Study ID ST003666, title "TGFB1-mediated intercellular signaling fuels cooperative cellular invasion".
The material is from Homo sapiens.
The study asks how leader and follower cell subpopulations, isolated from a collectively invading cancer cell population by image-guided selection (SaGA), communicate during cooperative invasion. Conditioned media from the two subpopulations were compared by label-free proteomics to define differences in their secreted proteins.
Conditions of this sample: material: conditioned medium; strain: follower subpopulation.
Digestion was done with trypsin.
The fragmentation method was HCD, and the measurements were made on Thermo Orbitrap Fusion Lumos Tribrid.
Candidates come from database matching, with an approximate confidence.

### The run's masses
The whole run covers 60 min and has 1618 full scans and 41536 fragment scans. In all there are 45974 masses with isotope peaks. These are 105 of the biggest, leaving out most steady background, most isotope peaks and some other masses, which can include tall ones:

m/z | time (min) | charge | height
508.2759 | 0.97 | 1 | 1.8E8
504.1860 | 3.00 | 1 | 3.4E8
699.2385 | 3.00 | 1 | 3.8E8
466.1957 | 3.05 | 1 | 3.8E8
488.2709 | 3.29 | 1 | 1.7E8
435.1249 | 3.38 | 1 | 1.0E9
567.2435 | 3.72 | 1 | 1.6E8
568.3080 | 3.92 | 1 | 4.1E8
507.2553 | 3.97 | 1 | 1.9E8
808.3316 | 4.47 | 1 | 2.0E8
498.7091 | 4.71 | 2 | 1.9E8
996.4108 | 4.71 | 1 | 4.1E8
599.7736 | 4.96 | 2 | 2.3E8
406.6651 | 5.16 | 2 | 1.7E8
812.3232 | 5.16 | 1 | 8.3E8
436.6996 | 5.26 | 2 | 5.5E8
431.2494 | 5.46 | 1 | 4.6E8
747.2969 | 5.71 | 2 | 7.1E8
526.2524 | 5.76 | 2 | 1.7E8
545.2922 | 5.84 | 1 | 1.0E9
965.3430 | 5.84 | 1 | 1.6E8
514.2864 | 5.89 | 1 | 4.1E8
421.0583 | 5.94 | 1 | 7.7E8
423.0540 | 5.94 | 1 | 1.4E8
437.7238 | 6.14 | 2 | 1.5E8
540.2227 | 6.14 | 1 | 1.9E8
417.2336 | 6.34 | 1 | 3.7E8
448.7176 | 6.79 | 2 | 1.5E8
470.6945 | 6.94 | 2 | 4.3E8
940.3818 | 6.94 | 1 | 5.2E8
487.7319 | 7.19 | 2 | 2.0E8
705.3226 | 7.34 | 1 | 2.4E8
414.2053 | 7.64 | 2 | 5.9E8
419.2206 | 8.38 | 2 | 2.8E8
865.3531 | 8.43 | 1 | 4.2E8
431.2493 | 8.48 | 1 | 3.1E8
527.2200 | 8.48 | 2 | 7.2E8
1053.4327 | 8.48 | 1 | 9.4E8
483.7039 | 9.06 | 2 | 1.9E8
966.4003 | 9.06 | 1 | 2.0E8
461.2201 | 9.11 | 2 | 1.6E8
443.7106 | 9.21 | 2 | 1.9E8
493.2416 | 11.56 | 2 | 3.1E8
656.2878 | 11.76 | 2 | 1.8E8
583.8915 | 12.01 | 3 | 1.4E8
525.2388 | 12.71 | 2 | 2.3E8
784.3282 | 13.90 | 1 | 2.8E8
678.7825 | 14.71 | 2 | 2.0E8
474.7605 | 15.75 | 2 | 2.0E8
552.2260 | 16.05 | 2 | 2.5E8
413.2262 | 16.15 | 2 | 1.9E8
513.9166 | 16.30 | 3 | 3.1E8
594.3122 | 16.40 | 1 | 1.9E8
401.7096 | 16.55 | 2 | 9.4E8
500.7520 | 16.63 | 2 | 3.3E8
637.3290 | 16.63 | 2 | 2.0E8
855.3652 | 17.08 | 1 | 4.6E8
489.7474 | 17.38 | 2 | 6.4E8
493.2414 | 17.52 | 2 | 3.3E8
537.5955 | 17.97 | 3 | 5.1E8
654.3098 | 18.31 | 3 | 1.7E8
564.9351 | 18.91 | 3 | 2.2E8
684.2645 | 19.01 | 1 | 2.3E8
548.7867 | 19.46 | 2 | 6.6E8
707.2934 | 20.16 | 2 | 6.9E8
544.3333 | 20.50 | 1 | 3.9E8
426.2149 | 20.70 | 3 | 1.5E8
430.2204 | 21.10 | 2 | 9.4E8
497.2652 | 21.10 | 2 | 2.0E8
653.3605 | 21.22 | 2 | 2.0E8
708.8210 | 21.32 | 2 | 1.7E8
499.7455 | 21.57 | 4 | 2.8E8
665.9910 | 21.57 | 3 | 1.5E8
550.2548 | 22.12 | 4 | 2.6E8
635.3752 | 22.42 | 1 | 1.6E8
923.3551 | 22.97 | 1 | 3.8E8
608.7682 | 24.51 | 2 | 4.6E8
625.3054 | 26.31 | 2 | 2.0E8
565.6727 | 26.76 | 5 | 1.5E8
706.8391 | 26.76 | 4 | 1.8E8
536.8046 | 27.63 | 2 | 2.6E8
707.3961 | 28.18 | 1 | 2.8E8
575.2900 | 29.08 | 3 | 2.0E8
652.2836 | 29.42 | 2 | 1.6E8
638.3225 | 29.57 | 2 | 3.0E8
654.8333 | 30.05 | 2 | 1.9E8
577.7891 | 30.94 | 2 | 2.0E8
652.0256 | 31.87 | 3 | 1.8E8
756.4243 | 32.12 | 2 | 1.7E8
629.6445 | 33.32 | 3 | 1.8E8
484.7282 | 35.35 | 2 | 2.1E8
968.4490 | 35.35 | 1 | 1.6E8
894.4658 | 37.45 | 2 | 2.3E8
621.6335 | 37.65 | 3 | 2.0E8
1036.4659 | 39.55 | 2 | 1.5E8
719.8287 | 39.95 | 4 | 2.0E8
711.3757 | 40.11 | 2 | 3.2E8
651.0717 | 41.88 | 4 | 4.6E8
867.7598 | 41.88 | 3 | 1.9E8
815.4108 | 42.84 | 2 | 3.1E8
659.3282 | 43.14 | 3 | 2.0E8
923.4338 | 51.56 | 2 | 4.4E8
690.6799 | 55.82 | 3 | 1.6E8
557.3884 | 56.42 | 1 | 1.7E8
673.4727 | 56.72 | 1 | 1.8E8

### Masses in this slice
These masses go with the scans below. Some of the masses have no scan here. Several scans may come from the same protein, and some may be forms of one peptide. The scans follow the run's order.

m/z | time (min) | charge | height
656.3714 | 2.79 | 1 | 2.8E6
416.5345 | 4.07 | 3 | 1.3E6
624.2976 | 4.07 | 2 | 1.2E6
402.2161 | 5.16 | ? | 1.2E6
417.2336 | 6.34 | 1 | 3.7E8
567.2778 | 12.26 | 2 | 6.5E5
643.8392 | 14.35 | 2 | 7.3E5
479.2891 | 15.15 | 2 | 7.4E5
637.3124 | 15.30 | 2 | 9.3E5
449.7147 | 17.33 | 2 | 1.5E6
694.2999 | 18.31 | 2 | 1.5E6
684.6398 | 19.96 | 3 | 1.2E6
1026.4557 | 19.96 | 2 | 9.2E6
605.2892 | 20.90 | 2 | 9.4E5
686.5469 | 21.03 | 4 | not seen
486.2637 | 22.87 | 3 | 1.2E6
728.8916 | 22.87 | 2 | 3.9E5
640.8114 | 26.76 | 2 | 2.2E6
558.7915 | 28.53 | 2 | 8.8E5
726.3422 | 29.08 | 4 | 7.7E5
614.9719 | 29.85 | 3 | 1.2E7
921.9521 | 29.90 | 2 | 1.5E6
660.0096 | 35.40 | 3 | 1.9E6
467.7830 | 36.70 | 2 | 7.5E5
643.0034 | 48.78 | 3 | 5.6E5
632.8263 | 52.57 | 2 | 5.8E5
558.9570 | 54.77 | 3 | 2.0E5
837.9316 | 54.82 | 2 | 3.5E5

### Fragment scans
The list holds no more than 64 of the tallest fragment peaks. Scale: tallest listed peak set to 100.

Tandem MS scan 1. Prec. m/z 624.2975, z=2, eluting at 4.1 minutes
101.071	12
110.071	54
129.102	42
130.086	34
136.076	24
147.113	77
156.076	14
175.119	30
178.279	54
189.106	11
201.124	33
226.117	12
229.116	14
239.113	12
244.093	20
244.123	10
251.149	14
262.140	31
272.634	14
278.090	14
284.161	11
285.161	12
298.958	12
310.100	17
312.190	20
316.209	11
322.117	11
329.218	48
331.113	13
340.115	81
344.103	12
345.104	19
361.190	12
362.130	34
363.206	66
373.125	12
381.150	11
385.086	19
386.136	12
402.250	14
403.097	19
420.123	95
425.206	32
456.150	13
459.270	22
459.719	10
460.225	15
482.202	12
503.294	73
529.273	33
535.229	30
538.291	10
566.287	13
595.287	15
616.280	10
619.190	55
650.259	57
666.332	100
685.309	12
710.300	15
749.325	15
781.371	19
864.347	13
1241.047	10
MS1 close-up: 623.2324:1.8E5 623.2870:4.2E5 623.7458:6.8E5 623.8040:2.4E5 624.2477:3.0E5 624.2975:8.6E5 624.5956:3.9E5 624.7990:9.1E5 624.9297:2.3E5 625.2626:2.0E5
Best candidate: VETHNEIYDK
Estimated confidence: 0.99
Ion assignments:
110.071  immonium H
129.102  y1-H2O
130.086  y1-NH3
136.076  immonium Y
147.113  y1
201.124  a2
229.116  b2
262.140  y2
381.150  int(HNE)
425.206  y3
459.719  y7++
482.202  int(ETHN)
538.291  y4
710.300  b6
781.371  y6

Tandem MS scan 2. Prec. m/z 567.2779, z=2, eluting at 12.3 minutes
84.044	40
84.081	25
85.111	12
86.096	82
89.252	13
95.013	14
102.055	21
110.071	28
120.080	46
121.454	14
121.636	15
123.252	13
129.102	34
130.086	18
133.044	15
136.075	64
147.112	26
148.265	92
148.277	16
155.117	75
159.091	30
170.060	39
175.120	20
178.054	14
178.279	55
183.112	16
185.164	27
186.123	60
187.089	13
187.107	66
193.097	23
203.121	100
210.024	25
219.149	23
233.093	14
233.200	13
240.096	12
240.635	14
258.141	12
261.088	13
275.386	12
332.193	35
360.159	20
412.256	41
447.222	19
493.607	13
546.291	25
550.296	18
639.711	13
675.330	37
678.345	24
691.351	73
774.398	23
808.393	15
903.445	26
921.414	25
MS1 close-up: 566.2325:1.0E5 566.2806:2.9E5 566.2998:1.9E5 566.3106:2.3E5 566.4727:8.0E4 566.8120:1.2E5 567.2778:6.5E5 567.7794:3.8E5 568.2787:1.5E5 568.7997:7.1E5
Best candidate: VMEVEVDGQK
Estimated confidence: 0.99
Ion assignments:
84.044  immonium E-H2O
84.081  immonium K-NH3
102.055  immonium E
129.102  y1-H2O
130.086  y1-NH3
147.112  y1
203.121  a2
258.141  y2-NH3
332.193  y3
360.159  b3
447.222  y4
546.291  y5
675.330  y6
774.398  y7
903.445  y8

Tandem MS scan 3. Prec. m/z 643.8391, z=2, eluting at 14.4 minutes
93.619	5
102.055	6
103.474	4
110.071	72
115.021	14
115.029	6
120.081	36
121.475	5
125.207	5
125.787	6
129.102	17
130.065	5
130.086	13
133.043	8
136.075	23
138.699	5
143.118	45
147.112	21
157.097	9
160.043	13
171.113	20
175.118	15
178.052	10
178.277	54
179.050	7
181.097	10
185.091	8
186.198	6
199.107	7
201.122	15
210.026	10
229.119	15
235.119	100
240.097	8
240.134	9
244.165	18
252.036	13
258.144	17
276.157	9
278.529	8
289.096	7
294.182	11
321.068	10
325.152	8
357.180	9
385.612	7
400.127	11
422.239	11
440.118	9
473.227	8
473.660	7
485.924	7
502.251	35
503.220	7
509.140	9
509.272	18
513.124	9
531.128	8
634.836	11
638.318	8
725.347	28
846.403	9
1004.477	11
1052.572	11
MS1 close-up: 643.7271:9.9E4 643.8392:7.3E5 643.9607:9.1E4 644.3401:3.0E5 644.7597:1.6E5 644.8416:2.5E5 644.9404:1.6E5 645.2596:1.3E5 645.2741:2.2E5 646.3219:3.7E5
Best candidate: HPTIISESFQK
Estimated confidence: 0.99
Ion assignments:
102.055  immonium E
110.071  immonium H
120.081  immonium F
129.102  y1-H2O
130.086  y1-NH3
147.112  y1
235.119  b2
258.144  y2-NH3
422.239  y3
509.272  y4
634.836  parent-H2O++
638.318  y5
725.347  y6
1052.572  y9

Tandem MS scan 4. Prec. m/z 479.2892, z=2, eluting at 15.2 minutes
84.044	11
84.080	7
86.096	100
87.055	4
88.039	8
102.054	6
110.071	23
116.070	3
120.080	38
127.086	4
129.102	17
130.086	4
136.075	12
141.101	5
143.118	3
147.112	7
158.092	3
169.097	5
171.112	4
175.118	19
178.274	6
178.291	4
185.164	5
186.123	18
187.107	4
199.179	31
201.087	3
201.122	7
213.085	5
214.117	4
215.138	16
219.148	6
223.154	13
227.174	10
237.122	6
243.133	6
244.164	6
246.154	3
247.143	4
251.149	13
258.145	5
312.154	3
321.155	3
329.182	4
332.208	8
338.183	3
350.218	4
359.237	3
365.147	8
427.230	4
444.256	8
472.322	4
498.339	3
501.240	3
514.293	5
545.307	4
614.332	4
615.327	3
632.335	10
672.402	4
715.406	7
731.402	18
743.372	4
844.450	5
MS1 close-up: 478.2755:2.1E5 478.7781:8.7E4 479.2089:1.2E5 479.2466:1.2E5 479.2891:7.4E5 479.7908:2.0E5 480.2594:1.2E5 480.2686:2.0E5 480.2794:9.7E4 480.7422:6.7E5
Best candidate: LIVSTPTAR
Estimated confidence: 0.99
Ion assignments:
86.096  immonium L/I
158.092  y1-NH3
175.118  y1
199.179  a2
214.117  y4-NH3++
227.174  b2
246.154  y2
427.230  y4-NH3
444.256  y4
545.307  y5
614.332  y6-H2O
632.335  y6
731.402  y7

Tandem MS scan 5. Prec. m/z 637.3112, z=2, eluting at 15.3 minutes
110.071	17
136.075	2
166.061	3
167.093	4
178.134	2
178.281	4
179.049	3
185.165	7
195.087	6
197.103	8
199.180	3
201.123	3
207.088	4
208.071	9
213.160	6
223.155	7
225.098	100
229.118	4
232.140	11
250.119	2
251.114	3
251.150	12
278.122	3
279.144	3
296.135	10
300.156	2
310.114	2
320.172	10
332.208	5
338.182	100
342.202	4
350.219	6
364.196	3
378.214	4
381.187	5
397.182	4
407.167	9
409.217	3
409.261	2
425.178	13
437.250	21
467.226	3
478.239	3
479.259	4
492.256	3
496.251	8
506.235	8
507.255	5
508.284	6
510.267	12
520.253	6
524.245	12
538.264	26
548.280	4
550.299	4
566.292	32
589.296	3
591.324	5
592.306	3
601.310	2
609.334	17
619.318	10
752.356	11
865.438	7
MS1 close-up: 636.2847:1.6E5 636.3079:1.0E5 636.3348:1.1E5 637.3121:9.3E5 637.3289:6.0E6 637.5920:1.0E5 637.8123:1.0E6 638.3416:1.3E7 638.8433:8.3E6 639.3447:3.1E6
Best candidate: VDGHLYELDGR
Estimated confidence: 0.55
Ion assignments:
110.071  immonium H
136.075  immonium Y
232.140  y2
589.296  y5
752.356  y6
865.438  y7

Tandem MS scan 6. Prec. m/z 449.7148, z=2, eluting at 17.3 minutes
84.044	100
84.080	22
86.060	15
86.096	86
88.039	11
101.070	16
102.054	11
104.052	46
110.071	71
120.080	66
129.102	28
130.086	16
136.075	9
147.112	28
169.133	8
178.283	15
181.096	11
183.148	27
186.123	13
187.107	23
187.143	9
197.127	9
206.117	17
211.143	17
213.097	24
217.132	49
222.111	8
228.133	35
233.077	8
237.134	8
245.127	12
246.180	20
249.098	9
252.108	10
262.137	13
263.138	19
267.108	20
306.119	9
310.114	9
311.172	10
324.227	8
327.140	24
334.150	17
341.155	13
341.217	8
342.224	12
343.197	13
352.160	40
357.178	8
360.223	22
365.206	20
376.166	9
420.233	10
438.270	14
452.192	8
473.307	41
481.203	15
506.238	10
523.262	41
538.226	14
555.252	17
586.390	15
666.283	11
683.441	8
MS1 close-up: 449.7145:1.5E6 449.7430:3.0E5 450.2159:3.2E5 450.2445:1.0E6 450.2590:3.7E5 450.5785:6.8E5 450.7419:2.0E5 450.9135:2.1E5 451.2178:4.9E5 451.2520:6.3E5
Best candidate: none found

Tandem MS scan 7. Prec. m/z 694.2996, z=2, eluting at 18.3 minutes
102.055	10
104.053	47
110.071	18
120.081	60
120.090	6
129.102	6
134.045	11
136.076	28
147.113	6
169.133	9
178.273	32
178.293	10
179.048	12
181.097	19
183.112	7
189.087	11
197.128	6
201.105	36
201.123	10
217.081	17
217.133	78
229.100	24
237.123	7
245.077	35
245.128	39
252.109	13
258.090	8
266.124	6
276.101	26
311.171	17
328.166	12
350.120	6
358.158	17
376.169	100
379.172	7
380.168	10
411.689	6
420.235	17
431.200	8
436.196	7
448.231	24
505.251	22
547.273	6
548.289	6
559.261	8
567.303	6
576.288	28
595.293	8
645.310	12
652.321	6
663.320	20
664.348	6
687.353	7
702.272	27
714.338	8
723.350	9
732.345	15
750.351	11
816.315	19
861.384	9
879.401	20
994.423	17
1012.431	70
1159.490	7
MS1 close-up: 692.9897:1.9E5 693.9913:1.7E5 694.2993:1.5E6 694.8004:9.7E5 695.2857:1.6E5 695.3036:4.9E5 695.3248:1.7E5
Best candidate: MPFPVNHGASSED
Estimated confidence: 0.99
Ion assignments:
102.055  immonium E
104.053  immonium M
110.071  immonium H
120.081  immonium F
134.045  y1
169.133  int(PV-CO)
189.087  int(SE-CO)
197.128  int(PV)
201.105  a2
217.081  int(SE)
217.133  int(PF-CO)
229.100  b2
245.077  y2-H2O
245.128  int(PF)
252.109  int(NH)
266.124  int(HGA)
311.171  int(PVN)
350.120  y3
358.158  b3-H2O
376.169  b3
380.168  int(NHGA)
448.231  int(PVNH)
505.251  int(PVNHG)
576.288  int(PVNHGA)
702.272  y7
816.315  y8
994.423  y10-H2O
1012.431  y10
1159.490  y11

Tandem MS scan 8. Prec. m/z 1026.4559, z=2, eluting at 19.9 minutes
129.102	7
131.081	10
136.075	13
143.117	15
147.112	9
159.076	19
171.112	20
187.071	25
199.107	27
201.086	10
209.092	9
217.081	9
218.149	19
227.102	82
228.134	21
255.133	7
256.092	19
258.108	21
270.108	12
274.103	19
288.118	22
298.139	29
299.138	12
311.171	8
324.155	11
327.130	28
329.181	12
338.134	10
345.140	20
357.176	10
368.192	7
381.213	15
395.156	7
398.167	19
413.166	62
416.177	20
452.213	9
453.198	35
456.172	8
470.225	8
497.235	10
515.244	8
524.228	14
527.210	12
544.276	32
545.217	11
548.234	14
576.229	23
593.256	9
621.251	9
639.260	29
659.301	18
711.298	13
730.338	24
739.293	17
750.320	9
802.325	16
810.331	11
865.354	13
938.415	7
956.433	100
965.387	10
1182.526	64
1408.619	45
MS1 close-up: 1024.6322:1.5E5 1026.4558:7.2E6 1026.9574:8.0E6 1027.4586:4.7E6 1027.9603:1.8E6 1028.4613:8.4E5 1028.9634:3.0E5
Best candidate: VAGESAEPEPEPEADYYAK
Estimated confidence: 0.99
Ion assignments:
129.102  y1-H2O
136.075  immonium Y
143.117  a2
147.112  y1
171.112  b2
218.149  y2
228.134  b3
256.092  int(GES-H2O)
258.108  int(AGE)
270.108  int(ESA-H2O)
274.103  int(GES)
288.118  int(ESA)
298.139  int(AEP)
324.155  int(PEP)
329.181  a4
345.140  int(AGES)
357.176  b4
381.213  y3
398.167  int(YYA)
413.166  int(PEAD)
453.198  int(EPEP)
497.235  b6-H2O
515.244  b6
544.276  y4
576.229  int(PEADY)
639.260  int(PEPEAD)
659.301  y5
730.338  y6
739.293  int(PEADYY)
938.415  y8-H2O
956.433  y8
1182.526  y10
1408.619  y12

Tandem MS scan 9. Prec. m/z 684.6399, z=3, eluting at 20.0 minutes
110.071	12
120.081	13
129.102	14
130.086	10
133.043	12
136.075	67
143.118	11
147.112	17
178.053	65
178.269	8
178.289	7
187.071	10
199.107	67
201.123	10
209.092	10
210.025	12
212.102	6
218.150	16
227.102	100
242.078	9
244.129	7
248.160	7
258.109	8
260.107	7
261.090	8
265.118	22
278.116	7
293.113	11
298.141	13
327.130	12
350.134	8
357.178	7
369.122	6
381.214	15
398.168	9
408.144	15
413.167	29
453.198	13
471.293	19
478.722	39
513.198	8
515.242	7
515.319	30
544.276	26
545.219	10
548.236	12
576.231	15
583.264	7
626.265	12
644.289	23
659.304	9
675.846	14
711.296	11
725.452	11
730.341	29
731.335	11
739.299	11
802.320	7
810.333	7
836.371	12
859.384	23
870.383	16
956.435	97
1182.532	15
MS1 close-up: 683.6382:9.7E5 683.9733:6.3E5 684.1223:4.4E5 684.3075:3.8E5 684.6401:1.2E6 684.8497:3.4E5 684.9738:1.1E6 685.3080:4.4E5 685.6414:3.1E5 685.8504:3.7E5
The same neutral mass as scan 8, in a different charge state and at about the same time. Shared peaks include that scan's y1, y2, y3, y4, y5, y6, y8 and y10.
Best candidate: VAGESAEPEPEPEADYYAK
Estimated confidence: 0.99
Ion assignments:
129.102  y1-H2O
130.086  y1-NH3
136.075  immonium Y
143.118  a2
147.112  y1
201.123  y2-NH3
218.150  y2
258.109  int(AGE)
298.141  int(AEP)
350.134  int(ADY)
357.178  b4
381.214  y3
413.167  int(PEAD)
453.198  int(EPEP)
478.722  y8++
513.198  int(ADYY)
515.242  b6
544.276  y4
576.231  int(PEADY)
644.289  b7
659.304  y5
730.341  y6
739.299  int(PEADYY)
859.384  y7
870.383  b9
956.435  y8
1182.532  y10

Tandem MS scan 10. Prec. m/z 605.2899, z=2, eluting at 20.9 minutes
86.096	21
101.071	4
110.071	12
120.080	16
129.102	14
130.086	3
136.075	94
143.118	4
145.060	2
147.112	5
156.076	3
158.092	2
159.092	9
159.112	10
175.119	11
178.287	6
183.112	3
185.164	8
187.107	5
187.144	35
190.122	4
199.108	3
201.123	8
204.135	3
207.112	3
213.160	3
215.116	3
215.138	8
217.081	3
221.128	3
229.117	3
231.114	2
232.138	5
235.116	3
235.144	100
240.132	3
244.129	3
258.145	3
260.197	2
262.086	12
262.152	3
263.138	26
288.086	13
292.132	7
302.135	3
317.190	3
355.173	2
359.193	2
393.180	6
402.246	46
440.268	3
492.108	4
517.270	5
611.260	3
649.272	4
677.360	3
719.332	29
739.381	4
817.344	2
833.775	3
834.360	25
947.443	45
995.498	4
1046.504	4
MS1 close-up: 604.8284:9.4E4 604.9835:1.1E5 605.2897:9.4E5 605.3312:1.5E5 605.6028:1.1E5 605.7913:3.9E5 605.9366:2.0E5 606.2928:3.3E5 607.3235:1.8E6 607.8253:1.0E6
Best candidate: YVLDDSDGLGR
Estimated confidence: 0.99
Ion assignments:
86.096  immonium L/I
136.075  immonium Y
158.092  y1-NH3
175.119  y1
185.164  int(VL-CO)
201.123  int(LD-CO)
213.160  int(VL)
215.116  y2-NH3
229.117  int(LD)
232.138  y2
235.144  a2
263.138  b2
402.246  y4
517.270  y5
719.332  y7
817.344  y8-NH3
834.360  y8
947.443  y9
1046.504  y10

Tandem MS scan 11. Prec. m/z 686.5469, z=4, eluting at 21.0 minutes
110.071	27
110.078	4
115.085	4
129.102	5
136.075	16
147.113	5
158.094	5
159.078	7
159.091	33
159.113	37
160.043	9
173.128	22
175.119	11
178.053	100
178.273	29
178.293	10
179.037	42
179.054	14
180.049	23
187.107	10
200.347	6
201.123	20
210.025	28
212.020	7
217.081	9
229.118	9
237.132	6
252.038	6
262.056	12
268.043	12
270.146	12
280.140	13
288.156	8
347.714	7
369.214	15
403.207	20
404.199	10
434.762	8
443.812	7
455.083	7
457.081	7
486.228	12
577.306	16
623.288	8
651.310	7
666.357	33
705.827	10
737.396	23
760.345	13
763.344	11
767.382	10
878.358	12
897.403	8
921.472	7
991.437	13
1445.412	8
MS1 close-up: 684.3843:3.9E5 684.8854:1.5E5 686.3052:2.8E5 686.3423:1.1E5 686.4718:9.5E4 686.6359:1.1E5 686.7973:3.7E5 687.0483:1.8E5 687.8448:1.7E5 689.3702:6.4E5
Best candidate: SVTVVEDDEDEDGDDLLHHHHVSGS
Estimated confidence: 0.90
Ion assignments:
110.071  immonium H
159.113  a2
187.107  b2
270.146  b3-H2O
288.156  b3
369.214  b4-H2O
486.228  y5
623.288  y6
705.827  y13++
760.345  y7
763.344  y14++
897.403  y8

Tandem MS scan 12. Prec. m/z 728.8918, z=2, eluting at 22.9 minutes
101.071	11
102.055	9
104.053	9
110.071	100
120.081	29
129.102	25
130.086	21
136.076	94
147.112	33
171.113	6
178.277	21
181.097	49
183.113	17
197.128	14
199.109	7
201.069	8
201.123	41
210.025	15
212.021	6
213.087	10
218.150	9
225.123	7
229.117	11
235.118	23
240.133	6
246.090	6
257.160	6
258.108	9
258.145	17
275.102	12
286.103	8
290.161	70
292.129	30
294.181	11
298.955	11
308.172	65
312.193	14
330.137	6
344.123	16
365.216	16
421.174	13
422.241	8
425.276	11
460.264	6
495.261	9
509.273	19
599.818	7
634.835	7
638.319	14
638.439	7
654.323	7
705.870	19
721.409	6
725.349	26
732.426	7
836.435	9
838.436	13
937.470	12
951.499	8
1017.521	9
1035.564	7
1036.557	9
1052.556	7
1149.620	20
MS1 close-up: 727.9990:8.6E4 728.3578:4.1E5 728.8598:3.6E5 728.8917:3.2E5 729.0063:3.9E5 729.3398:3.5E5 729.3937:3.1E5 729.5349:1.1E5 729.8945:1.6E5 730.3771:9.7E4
Compared with scan 3, this peptide measures about 170.11 Da heavier. The peaks in common include that scan's y1, y3, y4, y5, y6 and y9.
Best candidate: GIHPTIISESFQK
Estimated confidence: 0.99
Ion assignments:
101.071  immonium Q
102.055  immonium E
110.071  immonium H
120.081  immonium F
129.102  y1-H2O
130.086  y1-NH3
147.112  y1
171.113  b2
181.097  int(PT-H2O)
183.113  int(IS-H2O)
199.109  int(PT)
201.123  int(IS)
235.118  int(HP)
257.160  y2-H2O
258.145  y2-NH3
290.161  b3-H2O
294.181  int(PTI-H2O)
308.172  b3
312.193  int(PTI)
422.241  y3
425.276  int(PTII)
509.273  y4
634.835  y11-H2O++
638.319  y5
725.349  y6
732.426  b7
838.436  y7
951.499  y8
1017.521  b10-H2O
1035.564  b10
1052.556  y9
1149.620  y10

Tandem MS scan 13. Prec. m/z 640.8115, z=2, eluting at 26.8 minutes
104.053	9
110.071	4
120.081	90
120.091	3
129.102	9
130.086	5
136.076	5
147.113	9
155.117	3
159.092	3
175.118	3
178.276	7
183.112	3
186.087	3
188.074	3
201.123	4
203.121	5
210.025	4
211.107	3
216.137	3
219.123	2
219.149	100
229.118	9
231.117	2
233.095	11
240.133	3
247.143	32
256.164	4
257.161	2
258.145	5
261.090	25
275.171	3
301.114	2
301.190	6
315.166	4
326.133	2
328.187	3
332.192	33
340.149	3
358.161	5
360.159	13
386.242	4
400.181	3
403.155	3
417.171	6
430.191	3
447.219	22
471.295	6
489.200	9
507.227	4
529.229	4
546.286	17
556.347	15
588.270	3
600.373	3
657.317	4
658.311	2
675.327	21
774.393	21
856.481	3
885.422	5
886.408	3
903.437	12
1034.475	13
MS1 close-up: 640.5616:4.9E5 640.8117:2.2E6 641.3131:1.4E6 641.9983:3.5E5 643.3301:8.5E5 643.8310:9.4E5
Compared with scan 2, this peptide measures about 147.07 Da heavier. Recurring here: scan 2's y1, y3, y4, y5, y6, y7 and y8. Moved by the same mass: scan 2's b3 to 507.227 (b4 here).
Best candidate: FVMEVEVDGQK
Estimated confidence: 0.99
Ion assignments:
104.053  immonium M
120.081  immonium F
129.102  y1-H2O
130.086  y1-NH3
147.113  y1
186.087  int(GQ)
201.123  int(EV-CO)
203.121  int(VM-CO)
211.107  int(EV-H2O)
219.149  a2
229.118  int(EV)
231.117  int(VM)
233.095  int(ME-CO)
247.143  b2
257.161  y2-H2O
258.145  y2-NH3
261.090  int(ME)
275.171  y2
301.114  int(DGQ)
315.166  y3-NH3
328.187  int(VEV)
332.192  y3
340.149  int(EVE-H2O)
358.161  int(EVE)
360.159  int(VME)
400.181  int(VDGQ)
430.191  y4-NH3
447.219  y4
489.200  int(MEVE)
507.227  b4
546.286  y5
657.317  y6-H2O
658.311  y6-NH3
675.327  y6
774.393  y7
885.422  y8-H2O
886.408  y8-NH3
903.437  y8
1034.475  y9

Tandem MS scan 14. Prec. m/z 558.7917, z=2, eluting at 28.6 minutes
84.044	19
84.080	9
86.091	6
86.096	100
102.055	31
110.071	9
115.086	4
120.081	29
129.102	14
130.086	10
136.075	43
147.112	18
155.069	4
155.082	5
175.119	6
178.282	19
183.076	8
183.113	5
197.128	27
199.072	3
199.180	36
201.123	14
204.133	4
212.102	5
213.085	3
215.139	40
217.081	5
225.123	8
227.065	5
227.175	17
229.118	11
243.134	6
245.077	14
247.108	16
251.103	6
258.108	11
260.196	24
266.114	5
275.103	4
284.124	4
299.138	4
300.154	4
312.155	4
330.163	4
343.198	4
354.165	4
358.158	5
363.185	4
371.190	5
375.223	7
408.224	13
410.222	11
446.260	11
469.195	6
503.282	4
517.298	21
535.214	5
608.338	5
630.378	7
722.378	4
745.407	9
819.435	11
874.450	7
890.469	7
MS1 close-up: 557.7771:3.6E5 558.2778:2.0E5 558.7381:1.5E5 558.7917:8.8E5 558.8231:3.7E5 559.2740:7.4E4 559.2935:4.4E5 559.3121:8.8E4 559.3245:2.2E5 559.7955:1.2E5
Best candidate: ELEDIAADIK
Estimated confidence: 0.99
Ion assignments:
84.044  immonium E-H2O
84.080  immonium K-NH3
86.096  immonium L/I
102.055  a1
129.102  y1-H2O
130.086  y1-NH3
147.112  y1
201.123  int(DI-CO)
215.139  a2
217.081  int(ED-CO)
225.123  b2-H2O
227.065  int(ED-H2O)
229.118  int(DI)
243.134  b2
245.077  int(ED)
258.108  int(AAD)
260.196  y2
300.154  int(DIA)
354.165  b3-H2O
358.158  int(LED)
371.190  int(DIAA)
375.223  y3
446.260  y4
469.195  b4-H2O
517.298  y5
630.378  y6
745.407  y7
874.450  y8

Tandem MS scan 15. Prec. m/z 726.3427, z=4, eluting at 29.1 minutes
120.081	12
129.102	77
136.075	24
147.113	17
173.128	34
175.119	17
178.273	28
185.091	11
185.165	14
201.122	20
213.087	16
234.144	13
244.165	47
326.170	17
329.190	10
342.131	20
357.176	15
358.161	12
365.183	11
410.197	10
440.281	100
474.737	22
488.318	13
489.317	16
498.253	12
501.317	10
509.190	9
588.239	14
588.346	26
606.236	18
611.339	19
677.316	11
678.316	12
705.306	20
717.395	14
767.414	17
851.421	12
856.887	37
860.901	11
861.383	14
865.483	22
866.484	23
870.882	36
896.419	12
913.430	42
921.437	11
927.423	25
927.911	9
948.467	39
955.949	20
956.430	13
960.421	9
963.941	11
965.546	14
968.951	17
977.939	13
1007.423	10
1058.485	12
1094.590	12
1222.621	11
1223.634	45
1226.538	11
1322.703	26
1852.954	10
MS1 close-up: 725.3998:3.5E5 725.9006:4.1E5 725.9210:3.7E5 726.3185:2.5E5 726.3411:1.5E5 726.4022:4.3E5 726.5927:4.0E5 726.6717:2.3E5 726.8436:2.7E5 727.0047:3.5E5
Best candidate: EIGPDGRVTGEADVEFATHEDAVAAMSK
Estimated confidence: 0.90
Ion assignments:
120.081  immonium F
129.102  y1-H2O
147.113  y1
234.144  y2
365.183  y3
860.901  y16++
896.419  y17++
921.437  y9
1058.485  y10

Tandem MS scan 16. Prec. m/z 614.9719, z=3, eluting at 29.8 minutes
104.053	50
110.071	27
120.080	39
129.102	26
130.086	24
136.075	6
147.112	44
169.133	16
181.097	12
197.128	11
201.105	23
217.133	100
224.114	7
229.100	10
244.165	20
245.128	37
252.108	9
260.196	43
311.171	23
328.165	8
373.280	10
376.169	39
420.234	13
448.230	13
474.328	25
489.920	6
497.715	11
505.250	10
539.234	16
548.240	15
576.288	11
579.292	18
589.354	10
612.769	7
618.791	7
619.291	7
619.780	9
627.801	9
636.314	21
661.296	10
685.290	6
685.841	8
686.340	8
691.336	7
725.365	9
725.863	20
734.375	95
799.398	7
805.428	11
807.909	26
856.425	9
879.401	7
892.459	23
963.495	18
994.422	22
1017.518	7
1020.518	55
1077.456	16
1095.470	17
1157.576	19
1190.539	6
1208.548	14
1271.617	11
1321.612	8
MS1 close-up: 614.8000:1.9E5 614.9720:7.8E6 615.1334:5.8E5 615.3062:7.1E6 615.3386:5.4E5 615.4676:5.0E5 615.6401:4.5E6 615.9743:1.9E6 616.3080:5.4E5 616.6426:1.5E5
Against scan 7, the neutral mass is about 455.31 Da heavier. Recurring here: that scan's b2 and b3. Moved by the same mass: scan 7's y1 to 589.354 (y5 here), y3 to 805.428 (y7 here), y7 to 1157.576 (y11 here), y8 to 1271.617 (y12 here).
Best candidate: MPFPVNHGASSEDTLLK
Estimated confidence: 0.99
Ion assignments:
104.053  immonium M
110.071  immonium H
120.080  immonium F
129.102  y1-H2O
130.086  y1-NH3
147.112  y1
169.133  int(PV-CO)
197.128  int(PV)
201.105  a2
217.133  int(PF-CO)
224.114  int(NH-CO)
229.100  b2
245.128  int(PF)
252.108  int(NH)
260.196  y2
311.171  int(PVN)
373.280  y3
376.169  b3
448.230  int(PVNH)
474.328  y4
489.920  y14+++
505.250  int(PVNHG)
576.288  int(PVNHGA)
579.292  y11++
589.354  y5
627.801  y12-NH3++
636.314  y12++
685.290  b13++
685.841  y13++
686.340  y13++ M+1
725.365  y14-H2O++
725.863  y14-NH3++
734.375  y14++
799.398  y15-NH3++
805.428  y7
807.909  y15++
892.459  y8
963.495  y9
1020.518  y10
1157.576  y11
1271.617  y12

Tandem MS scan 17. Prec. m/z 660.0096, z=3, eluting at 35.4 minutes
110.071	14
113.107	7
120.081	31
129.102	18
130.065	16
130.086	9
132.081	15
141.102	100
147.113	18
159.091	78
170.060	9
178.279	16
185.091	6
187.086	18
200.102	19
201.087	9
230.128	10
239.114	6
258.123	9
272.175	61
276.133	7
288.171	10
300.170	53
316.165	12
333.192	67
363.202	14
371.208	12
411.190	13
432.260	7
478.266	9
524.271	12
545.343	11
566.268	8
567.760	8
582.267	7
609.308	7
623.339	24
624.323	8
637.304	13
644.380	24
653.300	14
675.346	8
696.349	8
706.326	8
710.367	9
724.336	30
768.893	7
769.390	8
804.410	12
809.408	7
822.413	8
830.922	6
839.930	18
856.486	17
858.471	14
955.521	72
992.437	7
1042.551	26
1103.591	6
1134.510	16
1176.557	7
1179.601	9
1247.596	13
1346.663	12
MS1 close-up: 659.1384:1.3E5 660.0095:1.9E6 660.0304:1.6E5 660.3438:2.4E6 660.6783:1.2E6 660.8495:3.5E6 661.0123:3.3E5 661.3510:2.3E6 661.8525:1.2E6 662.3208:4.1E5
Best candidate: IWAAGAGATHSPPTDLVWK
Estimated confidence: 0.99
Ion assignments:
110.071  immonium H
129.102  y1-H2O
130.086  y1-NH3
147.113  y1
159.091  immonium W
185.091  int(SP)
200.102  int(AAG)
230.128  int(WA-CO)
239.114  int(TH)
258.123  int(WA)
272.175  a2
300.170  b2
316.165  y2-NH3
333.192  y2
371.208  b3
411.190  int(PPTD)
432.260  y3
478.266  y8++
524.271  int(PPTDL)
545.343  y4
609.308  b13++
623.339  int(PPTDLV)
696.349  y13-NH3++
768.893  y15++
769.390  y15++ M+1
804.410  y16++
830.922  y17-H2O++
839.930  y17++
858.471  y7
955.521  y8
1042.551  y9

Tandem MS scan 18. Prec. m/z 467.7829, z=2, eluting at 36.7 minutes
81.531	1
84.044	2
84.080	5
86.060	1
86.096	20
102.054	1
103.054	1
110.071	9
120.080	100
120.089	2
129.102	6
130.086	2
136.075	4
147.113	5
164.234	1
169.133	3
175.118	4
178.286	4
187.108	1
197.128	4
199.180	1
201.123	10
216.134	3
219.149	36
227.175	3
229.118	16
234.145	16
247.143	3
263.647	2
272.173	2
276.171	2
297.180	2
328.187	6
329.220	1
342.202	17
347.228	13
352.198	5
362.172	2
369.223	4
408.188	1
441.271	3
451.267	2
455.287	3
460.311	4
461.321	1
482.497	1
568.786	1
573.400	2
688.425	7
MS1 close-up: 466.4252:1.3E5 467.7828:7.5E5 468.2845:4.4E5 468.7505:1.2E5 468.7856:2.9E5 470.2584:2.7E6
Best candidate: DVFILLSK
Estimated confidence: 0.98
Ion assignments:
84.080  immonium K-NH3
86.096  immonium L/I
120.080  immonium F
129.102  y1-H2O
130.086  y1-NH3
147.113  y1
187.108  a2
199.180  int(IL-CO)
201.123  int(LS)
216.134  y2-H2O
219.149  int(VF-CO)
227.175  int(IL)
234.145  y2
247.143  int(VF)
329.220  y3-H2O
347.228  y3
362.172  b3
460.311  y4
573.400  y5

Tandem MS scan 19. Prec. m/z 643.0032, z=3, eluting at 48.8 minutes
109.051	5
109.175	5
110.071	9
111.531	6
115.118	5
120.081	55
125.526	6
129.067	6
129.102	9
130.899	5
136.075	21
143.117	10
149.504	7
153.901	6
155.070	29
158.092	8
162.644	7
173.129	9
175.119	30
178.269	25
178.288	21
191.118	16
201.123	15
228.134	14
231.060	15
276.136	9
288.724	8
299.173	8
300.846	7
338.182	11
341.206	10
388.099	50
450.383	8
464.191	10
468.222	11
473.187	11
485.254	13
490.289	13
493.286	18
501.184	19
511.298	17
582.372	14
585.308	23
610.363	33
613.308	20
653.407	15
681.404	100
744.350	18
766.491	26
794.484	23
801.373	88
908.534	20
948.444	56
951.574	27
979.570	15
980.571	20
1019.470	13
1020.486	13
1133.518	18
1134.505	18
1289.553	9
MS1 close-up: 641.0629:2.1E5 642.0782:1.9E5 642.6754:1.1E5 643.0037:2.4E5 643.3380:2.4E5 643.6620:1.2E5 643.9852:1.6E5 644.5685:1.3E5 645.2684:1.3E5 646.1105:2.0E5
Best candidate: RGPISVAINAFGMQFYR
Estimated confidence: 0.99
Ion assignments:
120.081  immonium F
136.075  immonium Y
158.092  y1-NH3
173.129  int(IS-CO)
175.119  y1
201.123  int(IS)
228.134  int(IN)
276.136  int(QF)
299.173  int(AIN)
338.182  y2
341.206  b7++
468.222  y3-NH3
485.254  y3
490.289  b10++
493.286  b5-H2O
511.298  b5
582.372  a6
610.363  b6
613.308  y4
653.407  a7
681.404  b7
744.350  y5
766.491  a8
794.484  b8
801.373  y6
908.534  b9
948.444  y7
951.574  a10
979.570  b10
1019.470  y8
1133.518  y9

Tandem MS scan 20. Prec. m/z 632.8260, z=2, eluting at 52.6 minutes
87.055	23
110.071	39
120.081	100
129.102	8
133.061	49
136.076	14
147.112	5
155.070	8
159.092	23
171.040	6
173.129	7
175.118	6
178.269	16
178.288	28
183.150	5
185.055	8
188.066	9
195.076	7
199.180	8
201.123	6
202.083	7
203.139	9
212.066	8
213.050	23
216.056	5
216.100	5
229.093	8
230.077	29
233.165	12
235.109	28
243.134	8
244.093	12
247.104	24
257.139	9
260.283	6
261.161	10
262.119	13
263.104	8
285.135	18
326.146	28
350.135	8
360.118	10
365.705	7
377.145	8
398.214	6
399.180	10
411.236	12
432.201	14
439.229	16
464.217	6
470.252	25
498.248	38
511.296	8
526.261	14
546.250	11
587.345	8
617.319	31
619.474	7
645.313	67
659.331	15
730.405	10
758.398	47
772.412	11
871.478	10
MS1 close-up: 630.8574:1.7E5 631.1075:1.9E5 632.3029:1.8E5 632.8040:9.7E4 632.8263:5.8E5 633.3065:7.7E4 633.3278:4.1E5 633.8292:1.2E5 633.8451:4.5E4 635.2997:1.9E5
Best candidate: VNFHFILFNN
Estimated confidence: 0.99
Ion assignments:
87.055  immonium N
110.071  immonium H
120.081  immonium F
133.061  y1
229.093  y2-H2O
230.077  y2-NH3
233.165  int(FI-CO)
247.104  y2
257.139  int(FH-CO)
261.161  int(FI)
262.119  int(NF)
285.135  int(FH)
377.145  y3-NH3
399.180  int(NFH)
432.201  int(FHF)
470.252  a4
498.248  b4
617.319  a5
645.313  b5
730.405  a6
758.398  b6
871.478  b7

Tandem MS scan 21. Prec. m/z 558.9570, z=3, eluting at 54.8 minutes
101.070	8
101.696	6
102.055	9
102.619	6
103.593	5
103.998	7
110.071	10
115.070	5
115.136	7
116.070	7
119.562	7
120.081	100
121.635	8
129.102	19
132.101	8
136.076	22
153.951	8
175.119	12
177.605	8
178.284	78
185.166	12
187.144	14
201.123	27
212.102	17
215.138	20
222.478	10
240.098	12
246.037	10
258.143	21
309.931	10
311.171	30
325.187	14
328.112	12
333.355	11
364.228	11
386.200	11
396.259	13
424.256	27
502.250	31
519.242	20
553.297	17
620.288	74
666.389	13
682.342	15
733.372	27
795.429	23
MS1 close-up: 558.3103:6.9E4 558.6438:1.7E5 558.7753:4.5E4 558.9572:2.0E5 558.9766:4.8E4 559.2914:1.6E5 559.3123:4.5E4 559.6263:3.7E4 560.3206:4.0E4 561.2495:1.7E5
Best candidate: LPNVLEEFITDEQK
Estimated confidence: 0.99
Ion assignments:
101.070  immonium Q
102.055  immonium E
120.081  immonium F
129.102  y1-H2O
258.143  y2-NH3
311.171  int(PNV)
325.187  b3
386.200  y3-H2O
396.259  a4
424.256  b4
519.242  y4
553.297  int(PNVLE)
620.288  y5
666.389  b6
682.342  int(PNVLEE)
733.372  y6
795.429  b7

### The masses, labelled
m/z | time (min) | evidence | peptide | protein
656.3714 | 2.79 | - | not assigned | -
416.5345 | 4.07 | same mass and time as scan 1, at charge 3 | VETHNEIYDK | TGFB1
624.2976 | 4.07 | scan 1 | VETHNEIYDK | TGFB1
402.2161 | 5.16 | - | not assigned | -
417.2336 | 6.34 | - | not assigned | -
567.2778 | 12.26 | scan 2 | VMEVEVDGQK | ILF3 (or a close relative)
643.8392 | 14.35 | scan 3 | HPTIISESFQK | CCT4
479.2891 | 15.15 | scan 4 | LIVSTPTAR | SRPX
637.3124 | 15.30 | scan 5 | VDGHLYELDGR (uncertain) | UCHL1 (or a close relative), if the peptide is right
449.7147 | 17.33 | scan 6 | not assigned | -
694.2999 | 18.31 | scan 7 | MPFPVNHGASSED | UCHL1
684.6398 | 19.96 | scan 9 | VAGESAEPEPEPEADYYAK | TGFB1
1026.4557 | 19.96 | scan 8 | VAGESAEPEPEPEADYYAK | TGFB1
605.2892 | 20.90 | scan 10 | YVLDDSDGLGR | GALC
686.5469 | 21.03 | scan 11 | SVTVVEDDEDEDGDDLLHHHHVSGS | a variant or close relative of LMNA
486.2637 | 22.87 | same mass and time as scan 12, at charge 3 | GIHPTIISESFQK | CCT4
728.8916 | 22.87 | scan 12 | GIHPTIISESFQK | CCT4
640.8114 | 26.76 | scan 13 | FVMEVEVDGQK | ILF3 (or a close relative)
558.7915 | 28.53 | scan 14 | ELEDIAADIK | FAM9C
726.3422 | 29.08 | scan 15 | EIGPDGRVTGEADVEFATHEDAVAAMSK | HNRNPH1
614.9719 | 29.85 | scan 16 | MPFPVNHGASSEDTLLK | UCHL1
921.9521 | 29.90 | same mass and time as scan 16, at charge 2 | MPFPVNHGASSEDTLLK | UCHL1
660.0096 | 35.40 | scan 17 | IWAAGAGATHSPPTDLVWK | LMNA
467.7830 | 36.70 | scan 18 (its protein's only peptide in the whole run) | DVFILLSK | TSHR (rests on one peptide)
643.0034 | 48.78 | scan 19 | RGPISVAINAFGMQFYR | CTSF
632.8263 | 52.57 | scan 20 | VNFHFILFNN | UCHL1
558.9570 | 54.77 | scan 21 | LPNVLEEFITDEQK | FAM9C
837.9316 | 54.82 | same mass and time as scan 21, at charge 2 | LPNVLEEFITDEQK | FAM9C

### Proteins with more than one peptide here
- Scans 1, 8 and 9: 2 peptides of Transforming growth factor beta-1 proprotein (TGFB1, P01137). These scans cover residues 88-106 and 114-123 of its 390 residues.
- Scans 2 and 13: 2 peptides of Interleukin enhancer-binding factor 3 (ILF3, Q12906). These scans cover residues 555-565 of its 894 residues. Each could also come from a close relative.
- Scans 3 and 12: 2 peptides of T-complex protein 1 subunit delta (CCT4, P50991). These scans cover residues 127-139 of its 539 residues.
- Scans 7, 16 and 20: 3 peptides of Ubiquitin carboxyl-terminal hydrolase isozyme L1 (UCHL1, P09936). These scans cover residues 158-167 and 179-195 of its 223 residues. Scan 5 may belong here too.
- Scans 11 and 17: 2 peptides of Prelamin-A/C (LMNA, P02545) or of its close relatives.
- Scans 14 and 21: 2 peptides of Protein FAM9C (FAM9C, Q8IZT9). These scans cover residues 66-75 and 121-134 of its 166 residues.